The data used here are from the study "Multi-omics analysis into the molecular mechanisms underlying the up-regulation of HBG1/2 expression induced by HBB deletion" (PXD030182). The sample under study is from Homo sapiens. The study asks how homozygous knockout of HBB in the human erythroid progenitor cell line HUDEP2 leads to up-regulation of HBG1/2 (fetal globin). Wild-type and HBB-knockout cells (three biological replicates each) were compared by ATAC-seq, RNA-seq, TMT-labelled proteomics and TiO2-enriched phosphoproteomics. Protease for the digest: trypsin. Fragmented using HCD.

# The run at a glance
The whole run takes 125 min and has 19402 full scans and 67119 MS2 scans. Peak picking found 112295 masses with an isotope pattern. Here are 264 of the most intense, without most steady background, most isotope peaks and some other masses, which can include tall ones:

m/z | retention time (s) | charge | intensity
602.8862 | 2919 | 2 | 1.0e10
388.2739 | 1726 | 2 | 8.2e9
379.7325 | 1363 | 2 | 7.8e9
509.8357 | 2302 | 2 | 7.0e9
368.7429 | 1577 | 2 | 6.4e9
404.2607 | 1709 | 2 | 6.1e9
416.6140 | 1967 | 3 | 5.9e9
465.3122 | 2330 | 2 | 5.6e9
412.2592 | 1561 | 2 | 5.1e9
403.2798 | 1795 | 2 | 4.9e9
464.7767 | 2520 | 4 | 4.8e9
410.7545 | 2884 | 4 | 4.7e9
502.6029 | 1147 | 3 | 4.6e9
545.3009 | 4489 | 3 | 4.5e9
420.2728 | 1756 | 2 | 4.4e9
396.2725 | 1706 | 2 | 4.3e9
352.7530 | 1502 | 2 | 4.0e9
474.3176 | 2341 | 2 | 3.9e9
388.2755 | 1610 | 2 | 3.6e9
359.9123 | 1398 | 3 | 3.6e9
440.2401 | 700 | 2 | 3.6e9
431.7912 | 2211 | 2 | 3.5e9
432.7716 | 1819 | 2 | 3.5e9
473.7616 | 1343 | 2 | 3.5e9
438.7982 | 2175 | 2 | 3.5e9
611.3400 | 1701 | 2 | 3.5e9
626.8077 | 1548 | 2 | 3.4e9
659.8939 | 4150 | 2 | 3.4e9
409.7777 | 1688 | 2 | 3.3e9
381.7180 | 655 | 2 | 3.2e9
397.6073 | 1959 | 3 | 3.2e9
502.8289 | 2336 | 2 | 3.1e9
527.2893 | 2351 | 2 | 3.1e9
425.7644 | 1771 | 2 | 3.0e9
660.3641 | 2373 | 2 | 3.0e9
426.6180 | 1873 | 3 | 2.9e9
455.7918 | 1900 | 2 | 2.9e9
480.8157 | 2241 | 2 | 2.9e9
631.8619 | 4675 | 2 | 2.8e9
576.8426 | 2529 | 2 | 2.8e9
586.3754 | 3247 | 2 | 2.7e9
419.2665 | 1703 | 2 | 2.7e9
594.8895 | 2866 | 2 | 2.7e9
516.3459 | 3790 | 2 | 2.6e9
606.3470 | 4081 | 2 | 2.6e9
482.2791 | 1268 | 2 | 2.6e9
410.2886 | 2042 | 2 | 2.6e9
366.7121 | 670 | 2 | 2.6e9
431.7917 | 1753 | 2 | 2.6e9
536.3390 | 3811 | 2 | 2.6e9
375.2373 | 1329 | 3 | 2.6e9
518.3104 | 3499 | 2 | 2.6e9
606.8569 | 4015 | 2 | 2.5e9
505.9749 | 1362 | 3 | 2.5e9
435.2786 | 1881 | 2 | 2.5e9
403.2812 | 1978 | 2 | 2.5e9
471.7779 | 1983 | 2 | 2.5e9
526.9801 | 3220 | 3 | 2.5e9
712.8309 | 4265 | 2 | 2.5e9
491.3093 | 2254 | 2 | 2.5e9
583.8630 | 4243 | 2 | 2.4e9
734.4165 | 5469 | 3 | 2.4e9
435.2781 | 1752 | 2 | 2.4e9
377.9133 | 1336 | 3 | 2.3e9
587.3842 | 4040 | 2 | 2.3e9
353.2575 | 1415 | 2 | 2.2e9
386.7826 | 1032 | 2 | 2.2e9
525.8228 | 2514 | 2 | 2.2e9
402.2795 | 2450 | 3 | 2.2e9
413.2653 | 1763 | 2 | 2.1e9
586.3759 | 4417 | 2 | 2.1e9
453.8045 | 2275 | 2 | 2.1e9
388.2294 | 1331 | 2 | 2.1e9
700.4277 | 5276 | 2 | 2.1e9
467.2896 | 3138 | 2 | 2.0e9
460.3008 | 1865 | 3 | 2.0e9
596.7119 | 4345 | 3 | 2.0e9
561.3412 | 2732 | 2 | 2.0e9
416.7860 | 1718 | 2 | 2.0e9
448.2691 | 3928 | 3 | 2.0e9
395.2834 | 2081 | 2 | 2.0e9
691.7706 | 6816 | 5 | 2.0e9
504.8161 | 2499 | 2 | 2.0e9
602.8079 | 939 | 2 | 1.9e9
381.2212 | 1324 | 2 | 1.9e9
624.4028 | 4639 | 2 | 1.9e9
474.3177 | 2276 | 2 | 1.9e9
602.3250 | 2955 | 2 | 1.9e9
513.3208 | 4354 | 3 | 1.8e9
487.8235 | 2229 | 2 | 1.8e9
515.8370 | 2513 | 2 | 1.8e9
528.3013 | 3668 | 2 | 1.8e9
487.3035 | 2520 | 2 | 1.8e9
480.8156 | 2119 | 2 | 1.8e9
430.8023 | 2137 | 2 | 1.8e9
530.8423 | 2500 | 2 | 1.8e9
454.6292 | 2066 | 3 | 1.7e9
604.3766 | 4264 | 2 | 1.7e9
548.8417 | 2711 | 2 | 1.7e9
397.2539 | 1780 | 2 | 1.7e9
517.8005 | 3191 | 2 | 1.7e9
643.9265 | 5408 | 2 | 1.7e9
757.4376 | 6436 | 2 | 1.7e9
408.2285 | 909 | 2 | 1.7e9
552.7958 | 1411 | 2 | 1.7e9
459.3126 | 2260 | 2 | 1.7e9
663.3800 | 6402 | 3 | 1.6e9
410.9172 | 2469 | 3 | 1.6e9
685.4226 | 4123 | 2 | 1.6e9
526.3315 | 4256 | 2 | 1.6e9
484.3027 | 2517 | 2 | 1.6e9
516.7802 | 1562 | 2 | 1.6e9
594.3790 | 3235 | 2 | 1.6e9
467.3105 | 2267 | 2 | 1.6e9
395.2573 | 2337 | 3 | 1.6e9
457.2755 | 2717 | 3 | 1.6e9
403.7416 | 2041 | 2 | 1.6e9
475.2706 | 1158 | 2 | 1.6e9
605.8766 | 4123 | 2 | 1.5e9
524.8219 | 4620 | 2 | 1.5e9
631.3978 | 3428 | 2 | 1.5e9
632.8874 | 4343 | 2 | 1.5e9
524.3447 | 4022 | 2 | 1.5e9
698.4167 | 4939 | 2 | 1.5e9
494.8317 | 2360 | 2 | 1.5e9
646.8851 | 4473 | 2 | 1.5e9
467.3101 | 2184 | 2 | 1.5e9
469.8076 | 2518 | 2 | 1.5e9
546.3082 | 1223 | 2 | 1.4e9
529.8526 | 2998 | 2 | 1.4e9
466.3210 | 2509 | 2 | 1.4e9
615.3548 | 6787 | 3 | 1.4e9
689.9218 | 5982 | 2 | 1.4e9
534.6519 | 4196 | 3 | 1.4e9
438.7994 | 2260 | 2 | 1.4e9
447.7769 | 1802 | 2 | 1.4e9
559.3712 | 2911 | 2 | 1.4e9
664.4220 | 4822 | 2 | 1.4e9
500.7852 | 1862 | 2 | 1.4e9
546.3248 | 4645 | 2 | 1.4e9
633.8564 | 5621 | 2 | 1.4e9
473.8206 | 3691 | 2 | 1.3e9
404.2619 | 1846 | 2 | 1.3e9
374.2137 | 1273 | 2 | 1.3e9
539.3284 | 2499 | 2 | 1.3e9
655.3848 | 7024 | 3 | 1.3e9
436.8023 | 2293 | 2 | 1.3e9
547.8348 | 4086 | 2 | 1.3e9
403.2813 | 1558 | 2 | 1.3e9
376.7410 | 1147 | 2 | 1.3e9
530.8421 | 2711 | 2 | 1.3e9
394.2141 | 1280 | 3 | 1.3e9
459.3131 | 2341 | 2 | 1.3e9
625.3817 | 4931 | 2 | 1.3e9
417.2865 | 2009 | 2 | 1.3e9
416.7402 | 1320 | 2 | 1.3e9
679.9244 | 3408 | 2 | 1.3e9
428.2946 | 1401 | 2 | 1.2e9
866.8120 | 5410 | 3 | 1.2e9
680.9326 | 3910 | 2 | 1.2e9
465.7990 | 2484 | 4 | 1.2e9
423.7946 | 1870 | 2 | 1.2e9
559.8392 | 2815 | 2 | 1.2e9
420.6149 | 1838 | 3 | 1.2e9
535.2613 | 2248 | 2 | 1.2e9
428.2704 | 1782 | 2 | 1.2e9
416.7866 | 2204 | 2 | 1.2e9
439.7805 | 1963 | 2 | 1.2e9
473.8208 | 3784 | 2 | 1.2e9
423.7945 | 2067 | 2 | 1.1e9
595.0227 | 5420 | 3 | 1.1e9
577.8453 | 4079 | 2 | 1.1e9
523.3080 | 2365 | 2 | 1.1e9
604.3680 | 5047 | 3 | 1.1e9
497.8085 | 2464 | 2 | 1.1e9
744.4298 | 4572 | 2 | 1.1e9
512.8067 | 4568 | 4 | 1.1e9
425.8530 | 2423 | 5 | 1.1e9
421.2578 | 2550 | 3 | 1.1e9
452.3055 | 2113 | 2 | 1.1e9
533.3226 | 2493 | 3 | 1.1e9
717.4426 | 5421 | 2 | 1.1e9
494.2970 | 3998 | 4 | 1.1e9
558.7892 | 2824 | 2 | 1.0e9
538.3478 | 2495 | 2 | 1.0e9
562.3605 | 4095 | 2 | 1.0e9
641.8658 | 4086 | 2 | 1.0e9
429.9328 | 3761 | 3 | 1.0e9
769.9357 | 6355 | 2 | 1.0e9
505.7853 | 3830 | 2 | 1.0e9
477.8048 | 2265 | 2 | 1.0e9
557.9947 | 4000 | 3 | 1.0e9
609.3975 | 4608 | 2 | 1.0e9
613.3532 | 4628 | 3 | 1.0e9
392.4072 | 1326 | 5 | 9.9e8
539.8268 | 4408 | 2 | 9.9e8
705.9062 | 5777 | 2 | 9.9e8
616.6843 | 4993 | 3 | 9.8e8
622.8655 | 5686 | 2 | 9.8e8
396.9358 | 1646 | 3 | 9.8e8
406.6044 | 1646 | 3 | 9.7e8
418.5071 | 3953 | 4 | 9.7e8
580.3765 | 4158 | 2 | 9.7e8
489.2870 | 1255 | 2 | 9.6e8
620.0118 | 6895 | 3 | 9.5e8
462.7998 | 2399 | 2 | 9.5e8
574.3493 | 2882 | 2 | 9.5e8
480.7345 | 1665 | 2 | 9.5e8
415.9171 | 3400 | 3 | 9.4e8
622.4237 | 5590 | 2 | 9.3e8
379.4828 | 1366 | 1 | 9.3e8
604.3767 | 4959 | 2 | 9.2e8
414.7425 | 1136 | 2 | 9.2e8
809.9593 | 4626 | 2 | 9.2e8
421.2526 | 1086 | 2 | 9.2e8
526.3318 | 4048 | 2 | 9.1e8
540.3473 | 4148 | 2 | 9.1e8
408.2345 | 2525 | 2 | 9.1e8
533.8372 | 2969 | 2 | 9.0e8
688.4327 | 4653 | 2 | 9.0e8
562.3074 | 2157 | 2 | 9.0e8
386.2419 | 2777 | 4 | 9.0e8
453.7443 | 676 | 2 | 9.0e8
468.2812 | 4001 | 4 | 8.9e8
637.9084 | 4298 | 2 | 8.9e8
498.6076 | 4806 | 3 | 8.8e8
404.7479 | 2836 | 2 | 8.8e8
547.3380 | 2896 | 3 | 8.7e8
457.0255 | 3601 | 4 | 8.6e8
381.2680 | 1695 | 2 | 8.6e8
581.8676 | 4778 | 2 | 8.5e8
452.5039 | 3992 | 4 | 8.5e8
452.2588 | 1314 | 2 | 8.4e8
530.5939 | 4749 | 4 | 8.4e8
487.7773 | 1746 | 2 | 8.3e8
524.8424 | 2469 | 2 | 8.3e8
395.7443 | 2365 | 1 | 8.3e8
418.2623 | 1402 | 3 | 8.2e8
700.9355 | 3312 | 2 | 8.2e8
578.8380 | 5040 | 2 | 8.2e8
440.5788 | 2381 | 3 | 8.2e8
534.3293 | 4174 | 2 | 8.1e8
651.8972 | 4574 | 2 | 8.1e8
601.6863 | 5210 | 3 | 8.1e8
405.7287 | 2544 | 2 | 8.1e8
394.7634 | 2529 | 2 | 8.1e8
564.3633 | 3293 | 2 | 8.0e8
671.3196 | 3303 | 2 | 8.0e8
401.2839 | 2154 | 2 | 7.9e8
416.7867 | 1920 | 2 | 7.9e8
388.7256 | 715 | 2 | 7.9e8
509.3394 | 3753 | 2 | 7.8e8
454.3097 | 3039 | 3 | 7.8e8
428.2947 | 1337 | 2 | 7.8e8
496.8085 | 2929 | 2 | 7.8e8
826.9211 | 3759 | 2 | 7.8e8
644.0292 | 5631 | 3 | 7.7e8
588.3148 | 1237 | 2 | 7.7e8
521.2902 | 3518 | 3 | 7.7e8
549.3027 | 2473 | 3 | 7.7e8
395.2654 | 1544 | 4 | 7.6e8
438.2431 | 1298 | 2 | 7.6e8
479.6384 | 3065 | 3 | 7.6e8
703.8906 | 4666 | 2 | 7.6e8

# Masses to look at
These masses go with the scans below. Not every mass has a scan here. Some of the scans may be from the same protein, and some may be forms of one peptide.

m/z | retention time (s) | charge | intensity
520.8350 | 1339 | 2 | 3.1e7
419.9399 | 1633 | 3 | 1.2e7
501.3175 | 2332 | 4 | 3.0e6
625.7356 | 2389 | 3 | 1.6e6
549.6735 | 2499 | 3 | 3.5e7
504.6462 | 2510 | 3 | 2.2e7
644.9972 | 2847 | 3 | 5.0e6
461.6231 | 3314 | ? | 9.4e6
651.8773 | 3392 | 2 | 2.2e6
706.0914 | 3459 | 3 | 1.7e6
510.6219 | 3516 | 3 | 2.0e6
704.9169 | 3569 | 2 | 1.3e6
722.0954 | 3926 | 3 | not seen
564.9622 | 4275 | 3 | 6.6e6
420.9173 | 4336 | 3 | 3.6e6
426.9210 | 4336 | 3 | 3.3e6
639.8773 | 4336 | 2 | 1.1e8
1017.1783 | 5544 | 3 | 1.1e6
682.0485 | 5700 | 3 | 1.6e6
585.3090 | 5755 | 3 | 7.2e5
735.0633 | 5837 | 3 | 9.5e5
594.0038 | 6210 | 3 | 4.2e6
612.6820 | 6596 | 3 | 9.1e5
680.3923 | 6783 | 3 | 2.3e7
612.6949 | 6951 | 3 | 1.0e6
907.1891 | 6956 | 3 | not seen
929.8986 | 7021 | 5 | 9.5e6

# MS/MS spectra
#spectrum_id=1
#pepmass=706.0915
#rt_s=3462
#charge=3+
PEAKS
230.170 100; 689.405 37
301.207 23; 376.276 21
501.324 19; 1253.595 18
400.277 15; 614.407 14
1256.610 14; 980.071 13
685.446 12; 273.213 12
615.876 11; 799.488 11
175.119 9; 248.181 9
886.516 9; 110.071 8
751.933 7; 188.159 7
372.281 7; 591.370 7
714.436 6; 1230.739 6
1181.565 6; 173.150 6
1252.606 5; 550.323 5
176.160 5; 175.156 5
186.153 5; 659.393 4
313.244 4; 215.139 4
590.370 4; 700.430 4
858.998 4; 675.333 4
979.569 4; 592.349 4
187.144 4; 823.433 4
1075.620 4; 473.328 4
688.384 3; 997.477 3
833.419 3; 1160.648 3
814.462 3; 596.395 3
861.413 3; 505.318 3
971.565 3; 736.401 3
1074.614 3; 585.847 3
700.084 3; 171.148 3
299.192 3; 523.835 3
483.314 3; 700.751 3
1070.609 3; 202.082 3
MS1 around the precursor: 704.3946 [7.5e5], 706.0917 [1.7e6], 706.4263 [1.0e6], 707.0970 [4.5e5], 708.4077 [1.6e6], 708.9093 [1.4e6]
Putative peptide: (tmt)-AVTIANSPSK(tmt)PSEK(tmt) [99%]
Fragment assignments: 230.170 -> intact tag; 689.405 -> y4; 301.207 -> b1; 376.276 -> y1; 501.324 -> b3; 400.277 -> b2; 614.407 -> b4; 685.446 -> b5; 273.213 -> a1; 615.876 -> y7^2; 799.488 -> b6; 886.516 -> b7; 751.933 -> y10^2; 372.281 -> a2; 714.436 -> b10^2; 1230.739 -> y7; 659.393 -> y8^2; 215.139 -> int TI; 858.998 -> y12^2; 592.349 -> y3; 187.144 -> int TI-CO; 473.328 -> a3; 596.395 -> b4-H2O; 505.318 -> y2; 700.084 -> precursor-H2O^3; 523.835 -> y5^2; 483.314 -> b3-H2O; 1070.609 -> b9; 202.082 -> int NS

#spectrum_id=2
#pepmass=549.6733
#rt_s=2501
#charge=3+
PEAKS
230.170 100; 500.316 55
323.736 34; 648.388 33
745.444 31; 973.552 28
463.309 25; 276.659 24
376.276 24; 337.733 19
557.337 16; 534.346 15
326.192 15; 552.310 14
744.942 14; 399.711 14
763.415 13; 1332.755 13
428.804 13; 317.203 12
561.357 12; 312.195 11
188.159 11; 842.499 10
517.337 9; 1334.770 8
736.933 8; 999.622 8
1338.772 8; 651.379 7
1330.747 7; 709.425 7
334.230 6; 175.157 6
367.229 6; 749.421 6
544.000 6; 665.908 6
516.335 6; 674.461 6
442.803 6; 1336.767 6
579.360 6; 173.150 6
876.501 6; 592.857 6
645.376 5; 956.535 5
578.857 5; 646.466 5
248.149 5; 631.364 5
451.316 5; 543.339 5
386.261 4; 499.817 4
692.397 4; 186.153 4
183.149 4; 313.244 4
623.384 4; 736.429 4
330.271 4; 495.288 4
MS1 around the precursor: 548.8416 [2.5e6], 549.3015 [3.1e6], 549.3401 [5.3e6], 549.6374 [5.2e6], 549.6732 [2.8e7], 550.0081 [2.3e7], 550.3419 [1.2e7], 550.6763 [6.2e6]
Putative peptide: (tmt)-SK(tmt)PLDNASK(tmt) [99%]
Fragment assignments: 230.170 -> intact tag; 500.316 -> b5^2; 648.388 -> y4; 973.552 -> y7; 463.309 -> y2; 376.276 -> y1; 337.733 -> b2^2; 557.337 -> b6^2; 534.346 -> y3; 763.415 -> y5; 317.203 -> b1; 999.622 -> b5; 544.000 -> precursor-NH3^3; 665.908 -> y8^2; 516.335 -> y3-H2O; 674.461 -> b2; 442.803 -> b4^2; 876.501 -> y6; 592.857 -> b7^2; 956.535 -> y7-NH3; 646.466 -> a2; 631.364 -> y4-NH3; 386.261 -> b3^2

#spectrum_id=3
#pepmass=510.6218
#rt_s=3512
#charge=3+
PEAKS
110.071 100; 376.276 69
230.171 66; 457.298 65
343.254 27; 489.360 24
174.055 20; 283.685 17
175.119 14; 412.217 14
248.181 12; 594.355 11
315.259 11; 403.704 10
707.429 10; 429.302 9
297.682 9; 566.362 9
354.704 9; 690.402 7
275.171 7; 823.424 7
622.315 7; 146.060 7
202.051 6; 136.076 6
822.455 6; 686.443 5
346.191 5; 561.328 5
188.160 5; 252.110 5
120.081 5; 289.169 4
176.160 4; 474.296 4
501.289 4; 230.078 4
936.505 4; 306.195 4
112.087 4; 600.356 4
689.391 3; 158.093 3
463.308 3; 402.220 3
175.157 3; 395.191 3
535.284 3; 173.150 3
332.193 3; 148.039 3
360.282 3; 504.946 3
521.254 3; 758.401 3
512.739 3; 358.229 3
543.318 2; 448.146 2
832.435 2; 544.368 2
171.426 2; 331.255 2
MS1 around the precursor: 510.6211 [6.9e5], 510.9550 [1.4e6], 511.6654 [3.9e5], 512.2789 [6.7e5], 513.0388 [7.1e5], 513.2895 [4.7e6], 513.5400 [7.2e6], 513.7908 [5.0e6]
Putative peptide: (tmt)-LNHNDW(diox)IK(tmt) [90%]
Fragment assignments: 110.071 -> imm H; 376.276 -> y1; 230.171 -> intact tag; 457.298 -> b2; 343.254 -> b1; 489.360 -> y2; 412.217 -> b5^2; 594.355 -> b3; 315.259 -> a1; 403.704 -> b5-NH3^2; 707.429 -> y3; 429.302 -> a2; 297.682 -> b3^2; 566.362 -> a3; 354.704 -> b4^2; 690.402 -> y3-NH3; 823.424 -> b5; 822.455 -> y4; 346.191 -> b4-NH3^2; 252.110 -> int NH; 289.169 -> b3-NH3^2; 230.078 -> int ND; 936.505 -> y5; 504.946 -> precursor-NH3^3; 521.254 -> b6^2; 512.739 -> b6-NH3^2; 448.146 -> int NDW(diox)

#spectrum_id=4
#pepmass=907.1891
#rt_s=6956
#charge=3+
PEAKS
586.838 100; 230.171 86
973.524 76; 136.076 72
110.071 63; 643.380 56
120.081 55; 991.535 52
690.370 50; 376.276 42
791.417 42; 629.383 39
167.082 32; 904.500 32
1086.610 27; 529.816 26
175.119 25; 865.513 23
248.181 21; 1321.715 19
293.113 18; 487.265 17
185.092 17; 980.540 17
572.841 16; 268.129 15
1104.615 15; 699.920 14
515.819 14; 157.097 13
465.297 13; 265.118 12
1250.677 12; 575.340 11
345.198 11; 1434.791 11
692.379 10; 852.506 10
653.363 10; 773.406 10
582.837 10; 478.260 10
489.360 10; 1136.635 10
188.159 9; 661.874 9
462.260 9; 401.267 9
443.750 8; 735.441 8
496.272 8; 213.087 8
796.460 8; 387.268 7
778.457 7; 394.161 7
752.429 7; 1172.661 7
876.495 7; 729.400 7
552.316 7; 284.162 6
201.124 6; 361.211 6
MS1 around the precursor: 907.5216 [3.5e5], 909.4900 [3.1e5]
Putative peptide: (tmt)-DK(tmt)VQENLLANGVDLVTYITR [99%]
Fragment assignments: 586.838 -> b6^2; 230.171 -> intact tag; 136.076 -> imm Y; 643.380 -> b7^2; 529.816 -> b5^2; 175.119 -> y1; 865.513 -> y7; 1321.715 -> y12; 980.540 -> y8; 699.920 -> b8^2; 465.297 -> b4^2; 1250.677 -> y11; 345.198 -> b1; 1434.791 -> y13; 653.363 -> y5; 1136.635 -> y10; 401.267 -> b3^2; 735.441 -> b9^2; 752.429 -> y6; 1172.661 -> b6; 552.316 -> y4

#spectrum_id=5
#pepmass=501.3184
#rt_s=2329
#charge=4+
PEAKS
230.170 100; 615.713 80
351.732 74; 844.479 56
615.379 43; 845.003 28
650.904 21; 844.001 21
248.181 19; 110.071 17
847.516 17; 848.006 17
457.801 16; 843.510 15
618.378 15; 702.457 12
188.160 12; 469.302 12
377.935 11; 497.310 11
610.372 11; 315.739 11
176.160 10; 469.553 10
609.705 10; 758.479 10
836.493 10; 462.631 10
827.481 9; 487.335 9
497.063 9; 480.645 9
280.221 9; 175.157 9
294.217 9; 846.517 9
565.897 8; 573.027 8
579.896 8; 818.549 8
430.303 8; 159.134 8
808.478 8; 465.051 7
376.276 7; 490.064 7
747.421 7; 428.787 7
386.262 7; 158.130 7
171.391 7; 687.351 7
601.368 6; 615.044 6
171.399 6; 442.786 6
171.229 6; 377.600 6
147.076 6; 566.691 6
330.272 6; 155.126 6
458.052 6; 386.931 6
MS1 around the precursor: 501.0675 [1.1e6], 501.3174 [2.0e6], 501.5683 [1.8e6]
Putative peptide: (tmt)-K(tmt)DVK(tmt)PENK(tmt)Q [99%]
Fragment assignments: 230.170 -> intact tag; 351.732 -> b2^2; 844.479 -> y5; 650.904 -> y7^2; 618.378 -> y3; 702.457 -> b2; 497.310 -> precursor-NH3^4 M+1; 497.063 -> precursor-NH3^4; 294.217 -> b1^2; 579.896 -> b4^2; 747.421 -> y4; 601.368 -> y6^2; 147.076 -> y1; 386.931 -> b4^3

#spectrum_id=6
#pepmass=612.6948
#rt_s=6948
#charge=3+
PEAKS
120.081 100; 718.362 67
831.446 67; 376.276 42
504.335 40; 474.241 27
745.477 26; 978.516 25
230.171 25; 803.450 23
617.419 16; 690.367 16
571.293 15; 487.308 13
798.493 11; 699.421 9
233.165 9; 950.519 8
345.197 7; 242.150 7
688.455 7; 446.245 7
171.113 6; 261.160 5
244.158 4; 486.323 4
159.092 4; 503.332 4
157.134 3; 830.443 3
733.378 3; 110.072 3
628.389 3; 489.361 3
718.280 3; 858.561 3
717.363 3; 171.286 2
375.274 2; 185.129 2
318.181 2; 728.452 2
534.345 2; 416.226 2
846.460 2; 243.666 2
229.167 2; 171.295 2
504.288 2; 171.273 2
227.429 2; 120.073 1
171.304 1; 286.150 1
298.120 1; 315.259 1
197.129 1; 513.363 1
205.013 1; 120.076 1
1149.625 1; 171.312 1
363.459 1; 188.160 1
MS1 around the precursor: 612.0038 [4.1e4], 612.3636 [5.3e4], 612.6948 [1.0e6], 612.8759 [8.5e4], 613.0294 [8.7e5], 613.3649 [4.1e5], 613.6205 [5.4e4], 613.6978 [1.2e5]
Putative peptide: (tmt)-DEPFLFIGALQK(tmt) [99%]
Fragment assignments: 120.081 -> imm F; 718.362 -> b4; 831.446 -> b5; 376.276 -> y1; 504.335 -> y2; 474.241 -> b2; 745.477 -> y5; 978.516 -> b6; 230.171 -> intact tag; 803.450 -> a5; 617.419 -> y3; 690.367 -> a4; 571.293 -> b3; 487.308 -> y2-NH3; 233.165 -> int FL-CO; 950.519 -> a6; 345.197 -> b1; 242.150 -> int LQ; 688.455 -> y4; 446.245 -> a2; 171.113 -> int IG; 261.160 -> int FL; 244.158 -> y2-NH3^2; 486.323 -> y2-H2O; 157.134 -> int AL-CO; 858.561 -> y6; 185.129 -> int AL; 318.181 -> int FIG; 728.452 -> y5-NH3

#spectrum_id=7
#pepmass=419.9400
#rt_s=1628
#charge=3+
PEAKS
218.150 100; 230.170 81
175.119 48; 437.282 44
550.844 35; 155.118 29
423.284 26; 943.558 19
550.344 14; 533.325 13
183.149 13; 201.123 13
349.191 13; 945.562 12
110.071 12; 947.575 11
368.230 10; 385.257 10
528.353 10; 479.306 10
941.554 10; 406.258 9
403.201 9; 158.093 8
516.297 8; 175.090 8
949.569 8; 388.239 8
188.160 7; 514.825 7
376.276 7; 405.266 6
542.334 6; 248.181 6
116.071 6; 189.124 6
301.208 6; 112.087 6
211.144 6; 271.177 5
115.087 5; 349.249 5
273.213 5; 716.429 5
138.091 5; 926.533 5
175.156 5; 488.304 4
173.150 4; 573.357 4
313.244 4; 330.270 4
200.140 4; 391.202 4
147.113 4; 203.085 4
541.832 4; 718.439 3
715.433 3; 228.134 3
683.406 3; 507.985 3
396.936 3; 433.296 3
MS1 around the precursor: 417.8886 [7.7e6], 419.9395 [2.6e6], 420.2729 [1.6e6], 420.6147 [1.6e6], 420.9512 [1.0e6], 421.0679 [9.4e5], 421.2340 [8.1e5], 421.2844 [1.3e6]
Putative peptide: (tmt)-ASQK(tmt)PIR [60%]; something unlisted [40%]
Fragment assignments: 230.170 -> intact tag; 175.119 -> y1; 437.282 -> b4^2; 368.230 -> y3-NH3; 385.257 -> y3; 479.306 -> y6^2; 158.093 -> y1-NH3; 516.297 -> b3; 388.239 -> b2; 301.208 -> b1; 112.087 -> imm R-NH3; 271.177 -> y2-NH3; 273.213 -> a1; 488.304 -> a3; 573.357 -> int SQK(tmt)

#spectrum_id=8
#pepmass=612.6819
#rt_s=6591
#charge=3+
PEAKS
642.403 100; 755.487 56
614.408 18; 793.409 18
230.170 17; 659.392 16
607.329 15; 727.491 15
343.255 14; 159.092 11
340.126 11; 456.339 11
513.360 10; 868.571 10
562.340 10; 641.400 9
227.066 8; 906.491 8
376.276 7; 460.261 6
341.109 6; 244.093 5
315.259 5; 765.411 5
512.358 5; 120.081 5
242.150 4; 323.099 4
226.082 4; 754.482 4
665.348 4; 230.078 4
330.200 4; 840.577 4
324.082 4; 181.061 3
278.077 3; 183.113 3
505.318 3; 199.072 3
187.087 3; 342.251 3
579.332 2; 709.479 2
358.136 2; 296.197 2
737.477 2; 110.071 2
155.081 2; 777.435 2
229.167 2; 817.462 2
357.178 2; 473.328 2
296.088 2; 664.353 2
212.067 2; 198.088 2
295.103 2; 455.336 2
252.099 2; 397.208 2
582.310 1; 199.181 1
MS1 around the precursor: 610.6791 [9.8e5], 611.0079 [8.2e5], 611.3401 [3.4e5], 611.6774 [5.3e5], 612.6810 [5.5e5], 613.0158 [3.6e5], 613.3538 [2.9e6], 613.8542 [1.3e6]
Putative peptide: (tmt)-TEFWLISAPGEK(tmt) [99%]
Fragment assignments: 793.409 -> b4; 230.170 -> intact tag; 659.392 -> y4; 607.329 -> b3; 159.092 -> imm W; 562.340 -> y3; 906.491 -> b5; 376.276 -> y1; 460.261 -> b2; 765.411 -> a4; 120.081 -> imm F; 330.200 -> y4^2; 505.318 -> y2; 579.332 -> a3; 817.462 -> y6

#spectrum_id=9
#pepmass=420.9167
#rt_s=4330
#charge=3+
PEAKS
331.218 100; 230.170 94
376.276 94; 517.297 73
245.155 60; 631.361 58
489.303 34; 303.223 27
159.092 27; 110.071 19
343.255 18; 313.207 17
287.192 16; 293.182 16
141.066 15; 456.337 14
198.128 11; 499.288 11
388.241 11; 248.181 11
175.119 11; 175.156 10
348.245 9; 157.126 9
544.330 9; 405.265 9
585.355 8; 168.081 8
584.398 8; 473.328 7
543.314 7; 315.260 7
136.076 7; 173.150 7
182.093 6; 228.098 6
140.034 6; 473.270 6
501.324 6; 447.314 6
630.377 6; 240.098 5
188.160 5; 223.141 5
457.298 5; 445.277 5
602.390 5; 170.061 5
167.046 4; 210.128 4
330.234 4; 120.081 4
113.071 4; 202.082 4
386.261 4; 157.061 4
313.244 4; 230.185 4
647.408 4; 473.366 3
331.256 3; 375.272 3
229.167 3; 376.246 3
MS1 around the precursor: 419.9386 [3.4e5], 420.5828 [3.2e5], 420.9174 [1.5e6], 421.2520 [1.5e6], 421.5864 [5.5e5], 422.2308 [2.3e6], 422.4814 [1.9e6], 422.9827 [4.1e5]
Putative peptide: (tmt)-TWLDS(-h2o)AK(tmt) [50%]; (tmt)-TWLD(-h2o)SAK(tmt) [40%]
Too few site-determining ions to place the modification firmly.
Fragment assignments for the first candidate: 331.218 -> b1; 230.170 -> intact tag; 376.276 -> y1; 517.297 -> b2; 631.361 -> y4; 489.303 -> a2; 303.223 -> a1; 159.092 -> imm W; 141.066 -> int S(-h2o)A; 499.288 -> b2-H2O; 447.314 -> y2; 630.377 -> b3; 602.390 -> a3; 113.071 -> int S(-h2o)A-CO

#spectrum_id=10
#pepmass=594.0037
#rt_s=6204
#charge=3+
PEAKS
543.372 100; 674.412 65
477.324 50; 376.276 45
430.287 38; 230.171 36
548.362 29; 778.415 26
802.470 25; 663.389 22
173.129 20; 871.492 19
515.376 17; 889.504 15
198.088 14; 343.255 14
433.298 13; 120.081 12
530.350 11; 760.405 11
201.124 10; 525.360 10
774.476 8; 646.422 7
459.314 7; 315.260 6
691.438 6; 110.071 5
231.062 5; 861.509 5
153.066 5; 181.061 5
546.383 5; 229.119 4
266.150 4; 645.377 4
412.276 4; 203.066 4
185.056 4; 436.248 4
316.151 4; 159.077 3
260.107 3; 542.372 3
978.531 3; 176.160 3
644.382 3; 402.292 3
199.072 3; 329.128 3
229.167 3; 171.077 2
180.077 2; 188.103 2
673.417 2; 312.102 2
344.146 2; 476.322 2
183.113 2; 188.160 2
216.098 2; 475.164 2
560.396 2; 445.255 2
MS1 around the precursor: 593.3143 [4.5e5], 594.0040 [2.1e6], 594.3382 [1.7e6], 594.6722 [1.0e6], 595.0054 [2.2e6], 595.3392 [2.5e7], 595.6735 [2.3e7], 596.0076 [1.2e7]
Putative peptide: (tmt)-LSLMQSLDDATK(tmt) [99%]
Fragment assignments: 543.372 -> b3; 674.412 -> b4; 477.324 -> y2; 376.276 -> y1; 430.287 -> b2; 230.171 -> intact tag; 548.362 -> y3; 778.415 -> y5; 802.470 -> b5; 663.389 -> y4; 173.129 -> int SL-CO; 871.492 -> b6-H2O; 515.376 -> a3; 889.504 -> b6; 198.088 -> int QS-H2O; 343.255 -> b1; 530.350 -> y3-H2O; 760.405 -> y5-H2O; 201.124 -> int SL; 525.360 -> b3-H2O; 774.476 -> a5; 646.422 -> a4; 459.314 -> y2-H2O; 315.260 -> a1; 231.062 -> int DD; 861.509 -> a6; 229.119 -> int LD; 645.377 -> y4-H2O; 412.276 -> b2-H2O; 203.066 -> int DD-CO; 316.151 -> int SLD; 260.107 -> int MQ; 978.531 -> y7; 402.292 -> a2; 188.103 -> int QS-CO; 344.146 -> int LDD; 183.113 -> int SL-H2O; 216.098 -> int QS

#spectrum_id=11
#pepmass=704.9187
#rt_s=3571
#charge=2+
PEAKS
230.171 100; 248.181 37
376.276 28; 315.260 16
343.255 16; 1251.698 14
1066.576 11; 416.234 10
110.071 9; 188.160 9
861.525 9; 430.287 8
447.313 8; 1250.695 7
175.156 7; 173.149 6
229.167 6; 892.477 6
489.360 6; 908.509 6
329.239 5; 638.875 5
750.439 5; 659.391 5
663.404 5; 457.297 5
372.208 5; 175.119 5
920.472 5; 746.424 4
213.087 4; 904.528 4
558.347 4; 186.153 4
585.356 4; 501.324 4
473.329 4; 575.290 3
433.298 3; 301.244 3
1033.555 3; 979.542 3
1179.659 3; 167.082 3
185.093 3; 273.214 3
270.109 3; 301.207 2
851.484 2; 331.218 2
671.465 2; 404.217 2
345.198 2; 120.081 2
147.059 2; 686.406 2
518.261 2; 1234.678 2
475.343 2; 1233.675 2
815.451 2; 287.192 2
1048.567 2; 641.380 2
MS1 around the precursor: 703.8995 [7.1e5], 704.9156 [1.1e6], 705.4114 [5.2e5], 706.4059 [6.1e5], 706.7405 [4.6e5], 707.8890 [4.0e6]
Putative peptide: [+229.1629]-ISAGTSC[+71.0371]IK[+229.1629] [90%]
Fragment assignments: 230.171 -> intact tag; 376.276 -> y1; 315.260 -> a1; 343.255 -> b1; 1066.576 -> y8; 430.287 -> b2; 892.477 -> a7; 489.360 -> y2; 908.509 -> y6; 750.439 -> y4; 659.391 -> b5; 663.404 -> y3; 920.472 -> b7; 746.424 -> b6; 558.347 -> b4; 501.324 -> b3; 473.329 -> a3; 1033.555 -> b8; 979.542 -> y7; 851.484 -> y5; 1048.567 -> y8-H2O; 641.380 -> b5-H2O

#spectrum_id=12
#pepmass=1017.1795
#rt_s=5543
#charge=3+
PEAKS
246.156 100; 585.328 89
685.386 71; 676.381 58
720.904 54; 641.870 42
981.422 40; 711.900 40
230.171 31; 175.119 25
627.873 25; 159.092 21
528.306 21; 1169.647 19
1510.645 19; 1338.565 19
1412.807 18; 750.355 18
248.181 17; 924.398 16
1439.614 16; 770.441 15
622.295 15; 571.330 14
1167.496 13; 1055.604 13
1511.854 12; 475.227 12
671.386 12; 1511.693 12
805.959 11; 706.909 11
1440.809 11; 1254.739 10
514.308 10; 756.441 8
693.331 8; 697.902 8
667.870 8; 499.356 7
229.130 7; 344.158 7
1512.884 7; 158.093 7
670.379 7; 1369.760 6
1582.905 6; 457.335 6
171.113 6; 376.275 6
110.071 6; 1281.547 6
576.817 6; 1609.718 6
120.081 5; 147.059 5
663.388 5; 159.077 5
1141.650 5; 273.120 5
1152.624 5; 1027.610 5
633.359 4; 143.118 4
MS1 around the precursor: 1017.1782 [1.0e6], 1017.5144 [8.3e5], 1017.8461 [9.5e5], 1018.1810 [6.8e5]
Putative peptide: [+229.1629]-LRPGVSSENLSAVATGNWGC[+71.0371]GAFGGDAR [90%]
Fragment assignments: 246.156 -> y2; 585.328 -> b9^2; 685.386 -> b11^2; 676.381 -> b11-H2O^2; 720.904 -> b12^2; 641.870 -> b10^2; 981.422 -> y10; 711.900 -> b12-H2O^2; 230.171 -> intact tag; 175.119 -> y1; 159.092 -> imm W; 528.306 -> b8^2; 1169.647 -> b9; 1510.645 -> y15; 1338.565 -> y13; 1412.807 -> a12; 750.355 -> y8; 924.398 -> y9; 1439.614 -> y14; 770.441 -> b13^2; 622.295 -> y6; 1167.496 -> y11; 1055.604 -> b8; 475.227 -> y5; 805.959 -> b14^2; 1440.809 -> b12; 693.331 -> y7; 499.356 -> b2; 229.130 -> y2-NH3; 344.158 -> y3-NH3; 158.093 -> y1-NH3; 1369.760 -> b11; 171.113 -> int AV; 1281.547 -> y12; 576.817 -> b9-NH3^2; 1609.718 -> y16; 120.081 -> imm F; 159.077 -> int SA; 1141.650 -> a9; 273.120 -> int TGN; 1152.624 -> b9-NH3; 1027.610 -> a8; 633.359 -> b10-NH3^2; 143.118 -> int AV-CO

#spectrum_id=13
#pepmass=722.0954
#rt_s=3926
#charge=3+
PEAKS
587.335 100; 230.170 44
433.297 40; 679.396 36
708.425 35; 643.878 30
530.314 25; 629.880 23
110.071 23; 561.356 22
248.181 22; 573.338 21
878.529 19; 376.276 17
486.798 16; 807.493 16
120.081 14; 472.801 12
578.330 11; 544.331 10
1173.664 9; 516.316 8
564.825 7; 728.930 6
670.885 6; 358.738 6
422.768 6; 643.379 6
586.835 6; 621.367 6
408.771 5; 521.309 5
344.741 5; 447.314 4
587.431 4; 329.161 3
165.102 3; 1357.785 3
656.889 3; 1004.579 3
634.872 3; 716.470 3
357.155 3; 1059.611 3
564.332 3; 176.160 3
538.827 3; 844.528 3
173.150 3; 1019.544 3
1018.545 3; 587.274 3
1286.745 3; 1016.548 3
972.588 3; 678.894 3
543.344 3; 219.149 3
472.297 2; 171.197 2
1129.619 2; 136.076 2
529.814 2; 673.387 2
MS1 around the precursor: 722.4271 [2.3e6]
Putative peptide: (tmt)-K(tmt)EQQSNIAVFQGK(tmt) [99%]
Fragment assignments: 587.335 -> b6^2; 230.170 -> intact tag; 433.297 -> y2; 679.396 -> b8^2; 708.425 -> y4; 643.878 -> b7^2; 530.314 -> b5^2; 561.356 -> y3; 878.529 -> y6; 376.276 -> y1; 486.798 -> b4^2; 807.493 -> y5; 120.081 -> imm F; 578.330 -> b6-H2O^2; 544.331 -> y3-NH3; 1173.664 -> b6; 728.930 -> b9^2; 670.885 -> b8-NH3^2; 358.738 -> b2^2; 422.768 -> b3^2; 521.309 -> b5-H2O^2; 587.431 -> b1; 1357.785 -> b8; 634.872 -> b7-H2O^2; 716.470 -> b2; 1059.611 -> b5; 844.528 -> b3; 1286.745 -> b7; 972.588 -> b4; 543.344 -> y3-H2O

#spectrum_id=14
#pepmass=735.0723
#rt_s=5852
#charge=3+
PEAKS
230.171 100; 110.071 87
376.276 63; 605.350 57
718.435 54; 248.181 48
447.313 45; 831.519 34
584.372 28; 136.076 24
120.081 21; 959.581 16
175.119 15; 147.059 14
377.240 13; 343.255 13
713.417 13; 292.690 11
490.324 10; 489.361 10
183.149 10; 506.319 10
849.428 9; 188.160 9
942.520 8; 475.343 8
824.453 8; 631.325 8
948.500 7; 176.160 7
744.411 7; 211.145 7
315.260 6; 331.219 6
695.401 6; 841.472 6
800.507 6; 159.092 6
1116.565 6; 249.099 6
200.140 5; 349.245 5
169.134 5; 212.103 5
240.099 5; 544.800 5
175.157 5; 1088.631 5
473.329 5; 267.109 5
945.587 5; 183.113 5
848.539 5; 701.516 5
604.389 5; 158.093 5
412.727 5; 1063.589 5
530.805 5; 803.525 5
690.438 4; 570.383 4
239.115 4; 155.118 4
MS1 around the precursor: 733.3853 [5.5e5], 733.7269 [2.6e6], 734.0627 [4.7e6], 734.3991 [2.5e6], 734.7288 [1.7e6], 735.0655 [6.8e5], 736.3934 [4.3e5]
Putative peptide: [+229.1629]-FIDLLQQC[+71.0371]TQEHAK[+229.1629] [90%]
Fragment assignments: 230.171 -> intact tag; 110.071 -> imm H; 376.276 -> y1; 605.350 -> b3; 718.435 -> b4; 447.313 -> y2; 831.519 -> b5; 584.372 -> y3; 120.081 -> imm F; 959.581 -> b6; 377.240 -> b1; 713.417 -> y4; 292.690 -> y3^2; 490.324 -> b2; 942.520 -> y6; 824.453 -> y5-NH3; 695.401 -> y4-H2O; 841.472 -> y5; 1116.565 -> y7; 249.099 -> int EH-H2O; 349.245 -> a1; 267.109 -> int EH; 412.727 -> y5-NH3^2; 803.525 -> a5; 690.438 -> a4; 239.115 -> int EH-CO

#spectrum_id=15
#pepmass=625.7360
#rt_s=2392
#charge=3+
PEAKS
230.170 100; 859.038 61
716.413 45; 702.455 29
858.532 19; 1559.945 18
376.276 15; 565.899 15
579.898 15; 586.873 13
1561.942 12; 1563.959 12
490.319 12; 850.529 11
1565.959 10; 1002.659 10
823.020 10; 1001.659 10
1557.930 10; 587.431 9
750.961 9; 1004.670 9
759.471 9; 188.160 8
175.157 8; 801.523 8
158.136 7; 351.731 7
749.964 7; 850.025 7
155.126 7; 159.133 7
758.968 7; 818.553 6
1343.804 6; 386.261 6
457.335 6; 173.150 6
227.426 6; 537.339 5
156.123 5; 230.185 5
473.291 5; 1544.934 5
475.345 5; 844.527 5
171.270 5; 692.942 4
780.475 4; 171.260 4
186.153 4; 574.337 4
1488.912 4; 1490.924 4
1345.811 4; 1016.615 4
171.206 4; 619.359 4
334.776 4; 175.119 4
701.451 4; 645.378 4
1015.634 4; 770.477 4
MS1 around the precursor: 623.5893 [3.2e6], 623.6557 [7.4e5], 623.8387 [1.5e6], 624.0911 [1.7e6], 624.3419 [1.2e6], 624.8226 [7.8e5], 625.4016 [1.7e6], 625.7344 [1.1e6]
Putative peptide: (tmt)-K(tmt)DVK(tmt)PENK(tmt) as its M+1 isotope [99%]
Fragment assignments: 230.170 -> intact tag; 716.413 -> y4; 702.455 -> b2; 376.276 -> y1; 579.898 -> b4^2; 586.873 -> y6^2; 490.319 -> y2; 587.431 -> b1; 801.523 -> b3; 351.731 -> b2^2; 749.964 -> b7^2; 537.339 -> y5^2; 473.291 -> y2-NH3; 692.942 -> b6^2; 619.359 -> y3

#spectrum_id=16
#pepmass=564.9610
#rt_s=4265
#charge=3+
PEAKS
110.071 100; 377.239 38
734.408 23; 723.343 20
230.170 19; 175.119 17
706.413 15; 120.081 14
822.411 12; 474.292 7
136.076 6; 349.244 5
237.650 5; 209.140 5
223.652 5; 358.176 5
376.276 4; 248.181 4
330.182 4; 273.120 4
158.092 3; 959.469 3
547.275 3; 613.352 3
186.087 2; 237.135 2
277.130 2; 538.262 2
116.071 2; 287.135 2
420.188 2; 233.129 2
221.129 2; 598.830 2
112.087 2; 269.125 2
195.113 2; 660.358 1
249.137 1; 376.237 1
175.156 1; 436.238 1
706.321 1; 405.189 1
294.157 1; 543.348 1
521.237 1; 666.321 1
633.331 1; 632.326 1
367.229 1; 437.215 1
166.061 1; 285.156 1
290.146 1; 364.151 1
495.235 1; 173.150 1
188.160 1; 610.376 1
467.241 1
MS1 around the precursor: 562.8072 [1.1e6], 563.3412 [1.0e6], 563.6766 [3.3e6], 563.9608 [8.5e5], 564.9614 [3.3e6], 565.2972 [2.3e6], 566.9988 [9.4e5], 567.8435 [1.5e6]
Putative peptide: (tmt)-FPPYHVGQTFDR [99%]
Fragment assignments: 110.071 -> imm H; 377.239 -> b1; 734.408 -> b4; 723.343 -> y6; 230.170 -> intact tag; 175.119 -> y1; 706.413 -> a4; 120.081 -> imm F; 822.411 -> y7; 474.292 -> b2; 136.076 -> imm Y; 349.244 -> a1; 209.140 -> int HV-CO; 358.176 -> int PPY; 273.120 -> y2-NH3; 158.092 -> y1-NH3; 959.469 -> y8; 186.087 -> int GQ; 237.135 -> int HV; 538.262 -> y4; 287.135 -> int GQT; 420.188 -> y3-NH3; 112.087 -> imm R-NH3; 269.125 -> int GQT-H2O; 195.113 -> int PP; 436.238 -> b5^2; 706.321 -> y6-NH3; 294.157 -> int HVG; 543.348 -> a3; 521.237 -> y4-NH3; 666.321 -> y5; 437.215 -> y3; 285.156 -> int VGQ; 290.146 -> y2; 364.151 -> int TFD; 495.235 -> int PPYH

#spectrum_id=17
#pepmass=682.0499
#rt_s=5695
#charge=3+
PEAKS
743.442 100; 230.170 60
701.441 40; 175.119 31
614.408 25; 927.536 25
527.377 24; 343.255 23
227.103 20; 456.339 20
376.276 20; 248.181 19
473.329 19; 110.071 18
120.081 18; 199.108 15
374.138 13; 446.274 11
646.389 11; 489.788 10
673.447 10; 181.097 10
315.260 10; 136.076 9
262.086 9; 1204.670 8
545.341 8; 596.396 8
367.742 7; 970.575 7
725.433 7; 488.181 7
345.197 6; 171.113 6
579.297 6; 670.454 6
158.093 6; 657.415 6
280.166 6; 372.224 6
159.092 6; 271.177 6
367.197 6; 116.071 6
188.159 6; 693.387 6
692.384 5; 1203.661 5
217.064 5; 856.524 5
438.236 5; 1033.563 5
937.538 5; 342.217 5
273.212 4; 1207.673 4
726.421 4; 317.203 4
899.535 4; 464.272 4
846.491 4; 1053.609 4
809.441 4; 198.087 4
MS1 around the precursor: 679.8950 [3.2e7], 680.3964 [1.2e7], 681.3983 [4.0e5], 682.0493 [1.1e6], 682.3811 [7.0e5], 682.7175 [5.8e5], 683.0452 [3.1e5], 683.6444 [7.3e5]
Putative peptide: (tmt)-IIASSPEM(ox)NLPTVSALR [99%]
Fragment assignments: 743.442 -> y7; 230.170 -> intact tag; 701.441 -> b5; 175.119 -> y1; 614.408 -> b4; 927.536 -> b7; 527.377 -> b3; 343.255 -> b1; 227.103 -> int PE; 456.339 -> b2; 199.108 -> int PT; 374.138 -> int PEM(ox); 446.274 -> y4; 646.389 -> y6; 673.447 -> a5; 181.097 -> int PT-H2O; 315.260 -> a1; 262.086 -> int M(ox)N; 545.341 -> y5; 596.396 -> b4-H2O; 970.575 -> y9; 725.433 -> y7-H2O; 488.181 -> int PEM(ox)N; 171.113 -> int PT-CO; 158.093 -> y1-NH3; 372.224 -> y7^2; 271.177 -> y2-NH3; 856.524 -> y8; 342.217 -> y3-NH3; 726.421 -> y7-NH3; 899.535 -> a7; 1053.609 -> y10-CH4SO

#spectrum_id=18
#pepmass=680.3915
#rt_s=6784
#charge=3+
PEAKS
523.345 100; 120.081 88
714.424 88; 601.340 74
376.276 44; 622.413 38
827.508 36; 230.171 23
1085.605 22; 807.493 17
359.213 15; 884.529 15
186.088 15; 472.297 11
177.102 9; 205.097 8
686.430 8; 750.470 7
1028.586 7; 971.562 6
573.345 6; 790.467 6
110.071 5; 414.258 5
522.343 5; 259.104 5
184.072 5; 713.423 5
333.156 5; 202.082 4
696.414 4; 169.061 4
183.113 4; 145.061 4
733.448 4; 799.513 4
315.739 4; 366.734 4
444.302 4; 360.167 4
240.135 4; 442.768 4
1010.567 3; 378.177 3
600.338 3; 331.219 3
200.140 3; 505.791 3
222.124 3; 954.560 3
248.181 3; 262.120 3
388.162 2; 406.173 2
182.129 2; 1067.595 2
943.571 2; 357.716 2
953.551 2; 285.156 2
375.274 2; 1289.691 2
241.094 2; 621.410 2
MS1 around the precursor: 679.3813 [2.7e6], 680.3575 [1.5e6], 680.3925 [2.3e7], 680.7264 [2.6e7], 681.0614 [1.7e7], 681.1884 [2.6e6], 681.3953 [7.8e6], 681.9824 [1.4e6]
Putative peptide: (tmt)-EIELIGSGGFGQVFK(tmt) [99%]
Fragment assignments: 523.345 -> y2; 120.081 -> imm F; 714.424 -> b4; 601.340 -> b3; 376.276 -> y1; 622.413 -> y3; 827.508 -> b5; 230.171 -> intact tag; 1085.605 -> b9; 807.493 -> y5; 359.213 -> b1; 884.529 -> b6; 186.088 -> int GQ; 472.297 -> b2; 177.102 -> int GF-CO; 205.097 -> int GF; 686.430 -> a4; 750.470 -> y4; 1028.586 -> b8; 971.562 -> b7; 573.345 -> a3; 790.467 -> y5-NH3; 259.104 -> int GSGG; 184.072 -> int GSG-H2O; 333.156 -> int FGQ; 202.082 -> int GSG; 696.414 -> b4-H2O; 145.061 -> int GS; 733.448 -> y4-NH3; 799.513 -> a5; 444.302 -> a2; 1010.567 -> b8-H2O; 331.219 -> a1; 954.560 -> y6; 262.120 -> int GGF; 1067.595 -> b9-H2O; 943.571 -> a7; 953.551 -> b7-H2O; 285.156 -> int GQV; 1289.691 -> b11

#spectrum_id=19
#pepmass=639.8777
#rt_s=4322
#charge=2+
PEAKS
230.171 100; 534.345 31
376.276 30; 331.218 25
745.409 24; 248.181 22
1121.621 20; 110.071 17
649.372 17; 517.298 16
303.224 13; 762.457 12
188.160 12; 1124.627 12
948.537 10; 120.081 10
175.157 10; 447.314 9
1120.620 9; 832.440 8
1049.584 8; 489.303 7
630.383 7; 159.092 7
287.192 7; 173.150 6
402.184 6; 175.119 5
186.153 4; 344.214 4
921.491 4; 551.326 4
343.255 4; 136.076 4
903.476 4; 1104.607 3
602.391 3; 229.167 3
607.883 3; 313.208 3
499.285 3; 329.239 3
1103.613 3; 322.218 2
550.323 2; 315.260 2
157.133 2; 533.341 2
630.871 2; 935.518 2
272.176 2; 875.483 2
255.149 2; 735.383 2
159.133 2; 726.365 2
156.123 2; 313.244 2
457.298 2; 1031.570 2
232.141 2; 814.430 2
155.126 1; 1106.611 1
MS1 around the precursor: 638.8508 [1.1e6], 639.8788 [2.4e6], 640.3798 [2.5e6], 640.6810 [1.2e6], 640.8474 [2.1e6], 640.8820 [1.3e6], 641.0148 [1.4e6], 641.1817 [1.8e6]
Putative peptide: (tmt)-TWLDSAK(tmt) [99%]
Fragment assignments: 230.171 -> intact tag; 534.345 -> y3; 376.276 -> y1; 331.218 -> b1; 745.409 -> b4; 649.372 -> y4; 517.298 -> b2; 303.224 -> a1; 762.457 -> y5; 948.537 -> y6; 447.314 -> y2; 832.440 -> b5; 489.303 -> a2; 630.383 -> b3; 159.092 -> imm W; 903.476 -> b6; 602.391 -> a3; 499.285 -> b2-H2O; 630.871 -> precursor-H2O^2; 875.483 -> a6; 814.430 -> b5-H2O

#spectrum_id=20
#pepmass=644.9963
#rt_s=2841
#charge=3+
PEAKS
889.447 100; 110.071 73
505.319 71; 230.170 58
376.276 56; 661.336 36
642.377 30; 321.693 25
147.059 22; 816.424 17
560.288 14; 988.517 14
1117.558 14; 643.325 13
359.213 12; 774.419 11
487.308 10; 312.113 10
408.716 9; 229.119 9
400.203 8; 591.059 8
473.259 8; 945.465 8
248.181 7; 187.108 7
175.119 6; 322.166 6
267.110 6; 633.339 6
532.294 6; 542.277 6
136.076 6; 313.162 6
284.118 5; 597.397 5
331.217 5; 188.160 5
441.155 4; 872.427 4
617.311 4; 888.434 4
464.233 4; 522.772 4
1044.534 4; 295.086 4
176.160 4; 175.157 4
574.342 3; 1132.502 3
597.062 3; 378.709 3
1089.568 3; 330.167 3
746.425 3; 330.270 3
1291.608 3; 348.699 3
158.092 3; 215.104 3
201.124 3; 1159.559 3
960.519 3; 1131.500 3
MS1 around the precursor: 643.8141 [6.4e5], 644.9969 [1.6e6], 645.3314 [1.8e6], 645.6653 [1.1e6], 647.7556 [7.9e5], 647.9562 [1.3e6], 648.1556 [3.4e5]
Putative peptide: [+229.1629]-ENSTLDVEC[+71.0371]HEK[+229.1629] [90%]
Fragment assignments: 889.447 -> b6; 110.071 -> imm H; 505.319 -> y2; 230.170 -> intact tag; 376.276 -> y1; 661.336 -> b4; 642.377 -> y3; 321.693 -> y3^2; 816.424 -> y4; 560.288 -> b3; 988.517 -> b7; 1117.558 -> b8; 643.325 -> b4-H2O; 359.213 -> b1; 774.419 -> b5; 487.308 -> y2-H2O; 312.113 -> int C[+71.0371]H; 408.716 -> y4^2; 229.119 -> int LD; 400.203 -> y4-NH3^2; 473.259 -> b2; 945.465 -> y5; 187.108 -> int DV-CO; 267.110 -> int HE; 633.339 -> a4; 532.294 -> a3; 542.277 -> b3-H2O; 284.118 -> int C[+71.0371]H-CO; 331.217 -> a1; 441.155 -> int EC[+71.0371]H; 872.427 -> b6-NH3; 464.233 -> y5-H2O^2; 522.772 -> y6^2; 1044.534 -> y6; 1089.568 -> a8; 330.167 -> int TLD; 746.425 -> a5; 1291.608 -> b9; 215.104 -> int DV; 201.124 -> int LD-CO; 1159.559 -> y7; 960.519 -> a7

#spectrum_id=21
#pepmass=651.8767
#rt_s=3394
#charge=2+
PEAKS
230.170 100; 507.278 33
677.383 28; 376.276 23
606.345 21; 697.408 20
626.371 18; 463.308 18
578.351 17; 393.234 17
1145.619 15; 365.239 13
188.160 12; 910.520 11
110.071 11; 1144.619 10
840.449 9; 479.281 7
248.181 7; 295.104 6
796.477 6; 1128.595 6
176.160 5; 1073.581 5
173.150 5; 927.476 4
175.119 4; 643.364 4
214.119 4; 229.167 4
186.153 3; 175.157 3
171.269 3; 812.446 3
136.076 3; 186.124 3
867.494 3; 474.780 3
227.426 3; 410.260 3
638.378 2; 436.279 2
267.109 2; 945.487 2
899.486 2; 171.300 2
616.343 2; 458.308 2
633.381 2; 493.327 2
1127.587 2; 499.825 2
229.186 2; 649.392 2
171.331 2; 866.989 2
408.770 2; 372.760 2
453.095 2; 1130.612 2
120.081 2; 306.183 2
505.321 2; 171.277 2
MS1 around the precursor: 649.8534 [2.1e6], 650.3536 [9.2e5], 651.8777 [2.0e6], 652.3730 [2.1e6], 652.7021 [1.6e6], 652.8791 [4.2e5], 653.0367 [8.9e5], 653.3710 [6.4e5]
Putative peptide: (tmt)-YNVAYSK(tmt) [99%]
Fragment assignments: 230.170 -> intact tag; 507.278 -> b2; 677.383 -> b4; 376.276 -> y1; 606.345 -> b3; 697.408 -> y4; 626.371 -> y3; 463.308 -> y2; 578.351 -> a3; 393.234 -> b1; 365.239 -> a1; 910.520 -> y6; 840.449 -> b5; 479.281 -> a2; 796.477 -> y5; 927.476 -> b6; 643.364 -> precursor-NH3^2; 214.119 -> int NV; 812.446 -> a5; 136.076 -> imm Y; 186.124 -> int NV-CO; 899.486 -> a6

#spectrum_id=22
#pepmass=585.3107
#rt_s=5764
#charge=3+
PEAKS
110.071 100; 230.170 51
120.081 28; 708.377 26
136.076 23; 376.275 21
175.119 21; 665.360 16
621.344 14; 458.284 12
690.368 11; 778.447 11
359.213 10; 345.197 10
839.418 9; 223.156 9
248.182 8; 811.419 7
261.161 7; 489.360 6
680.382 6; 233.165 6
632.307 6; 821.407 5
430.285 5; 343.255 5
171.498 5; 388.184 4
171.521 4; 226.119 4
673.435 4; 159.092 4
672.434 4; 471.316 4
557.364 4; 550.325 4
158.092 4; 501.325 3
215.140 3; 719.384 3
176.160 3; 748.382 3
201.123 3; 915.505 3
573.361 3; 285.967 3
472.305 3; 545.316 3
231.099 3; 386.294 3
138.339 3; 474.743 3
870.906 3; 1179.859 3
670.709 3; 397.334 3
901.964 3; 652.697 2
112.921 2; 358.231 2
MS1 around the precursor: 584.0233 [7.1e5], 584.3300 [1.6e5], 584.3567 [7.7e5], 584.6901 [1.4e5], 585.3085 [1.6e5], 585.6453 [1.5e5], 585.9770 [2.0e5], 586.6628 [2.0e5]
Putative peptide: (tmt)-DIYSMHIFLTER [99%]
Fragment assignments: 110.071 -> imm H; 230.170 -> intact tag; 120.081 -> imm F; 708.377 -> b4; 136.076 -> imm Y; 175.119 -> y1; 665.360 -> y5; 621.344 -> b3; 458.284 -> b2; 690.368 -> b4-H2O; 778.447 -> y6; 345.197 -> b1; 839.418 -> b5; 811.419 -> a5; 261.161 -> int IF; 680.382 -> a4; 233.165 -> int IF-CO; 821.407 -> b5-H2O; 430.285 -> a2; 388.184 -> y3-NH3; 158.092 -> y1-NH3; 215.140 -> int LT; 915.505 -> y7; 231.099 -> int TE

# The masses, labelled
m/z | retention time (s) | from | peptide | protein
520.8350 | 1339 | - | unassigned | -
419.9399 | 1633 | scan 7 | (tmt)-ASQK(tmt)PIR (uncertain) | EPB41, if the peptide is right
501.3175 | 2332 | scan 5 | (tmt)-K(tmt)DVK(tmt)PENK(tmt)Q | PPHLN1
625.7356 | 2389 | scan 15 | (tmt)-K(tmt)DVK(tmt)PENK(tmt) as its M+1 isotope | PPHLN1
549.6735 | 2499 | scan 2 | (tmt)-SK(tmt)PLDNASK(tmt) | STXBP3
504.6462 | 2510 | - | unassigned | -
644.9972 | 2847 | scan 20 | [+229.1629]-ENSTLDVEC[+71.0371]HEK[+229.1629] | SASS6
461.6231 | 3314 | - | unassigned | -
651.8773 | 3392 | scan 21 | (tmt)-YNVAYSK(tmt) | PARG
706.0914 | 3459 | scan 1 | (tmt)-AVTIANSPSK(tmt)PSEK(tmt) | SRFBP1
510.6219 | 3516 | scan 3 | (tmt)-LNHNDW(diox)IK(tmt) | ATP6V1C1
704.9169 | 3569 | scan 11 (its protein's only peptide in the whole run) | [+229.1629]-ISAGTSC[+71.0371]IK[+229.1629] | MTFMT (rests on one peptide)
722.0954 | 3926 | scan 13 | (tmt)-K(tmt)EQQSNIAVFQGK(tmt) | SRFBP1
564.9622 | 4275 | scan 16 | (tmt)-FPPYHVGQTFDR | YBX3
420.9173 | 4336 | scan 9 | (tmt)-TWLDS(-h2o)AK(tmt) (site uncertain) | EPB41
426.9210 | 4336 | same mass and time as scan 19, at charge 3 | (tmt)-TWLDSAK(tmt) | EPB41
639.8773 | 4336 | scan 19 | (tmt)-TWLDSAK(tmt) | EPB41
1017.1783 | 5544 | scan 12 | [+229.1629]-LRPGVSSENLSAVATGNWGC[+71.0371]GAFGGDAR | PARG
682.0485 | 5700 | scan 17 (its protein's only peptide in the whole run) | (tmt)-IIASSPEM(ox)NLPTVSALR | PYCR2 (rests on one peptide)
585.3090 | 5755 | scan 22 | (tmt)-DIYSMHIFLTER | PARG
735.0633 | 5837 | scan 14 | [+229.1629]-FIDLLQQC[+71.0371]TQEHAK[+229.1629] | SASS6
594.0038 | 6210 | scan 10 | (tmt)-LSLMQSLDDATK(tmt) | SASS6
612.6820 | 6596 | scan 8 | (tmt)-TEFWLISAPGEK(tmt) | ATP6V1C1
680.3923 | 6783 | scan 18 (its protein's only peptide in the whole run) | (tmt)-EIELIGSGGFGQVFK(tmt) | EIF2AK2 (rests on one peptide)
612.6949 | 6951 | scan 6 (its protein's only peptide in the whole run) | (tmt)-DEPFLFIGALQK(tmt) | TAF4B (rests on one peptide)
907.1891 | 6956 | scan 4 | (tmt)-DK(tmt)VQENLLANGVDLVTYITR | ATP6V1C1
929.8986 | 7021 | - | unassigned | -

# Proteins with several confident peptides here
- Scans 1 and 13: 2 peptides of Serum response factor-binding protein 1 (SRFBP1, Q8NEF9). These scans cover residues 197-210 and 411-423 of its 429 residues.
- Scans 3, 4 and 8: 3 peptides of V-type proton ATPase subunit C 1 (ATP6V1C1, P21283). These scans cover residues 2-13, 85-104 and 192-199 of its 382 residues.
- Scans 5 and 15: 2 peptides of Periphilin-1 (PPHLN1, Q8NEY8). These scans cover residues 450-458 of its 458 residues.
- Scans 10, 14 and 20: 3 peptides of Spindle assembly abnormal protein 6 homolog (SASS6, Q6UVJ0). These scans cover residues 87-100, 165-176 and 302-313 of its 657 residues.
- Scans 12, 21 and 22: 3 peptides of Poly(ADP-ribose) glycohydrolase (PARG, Q86W56). These scans cover residues 560-566, 853-880 and 910-921 of its 976 residues.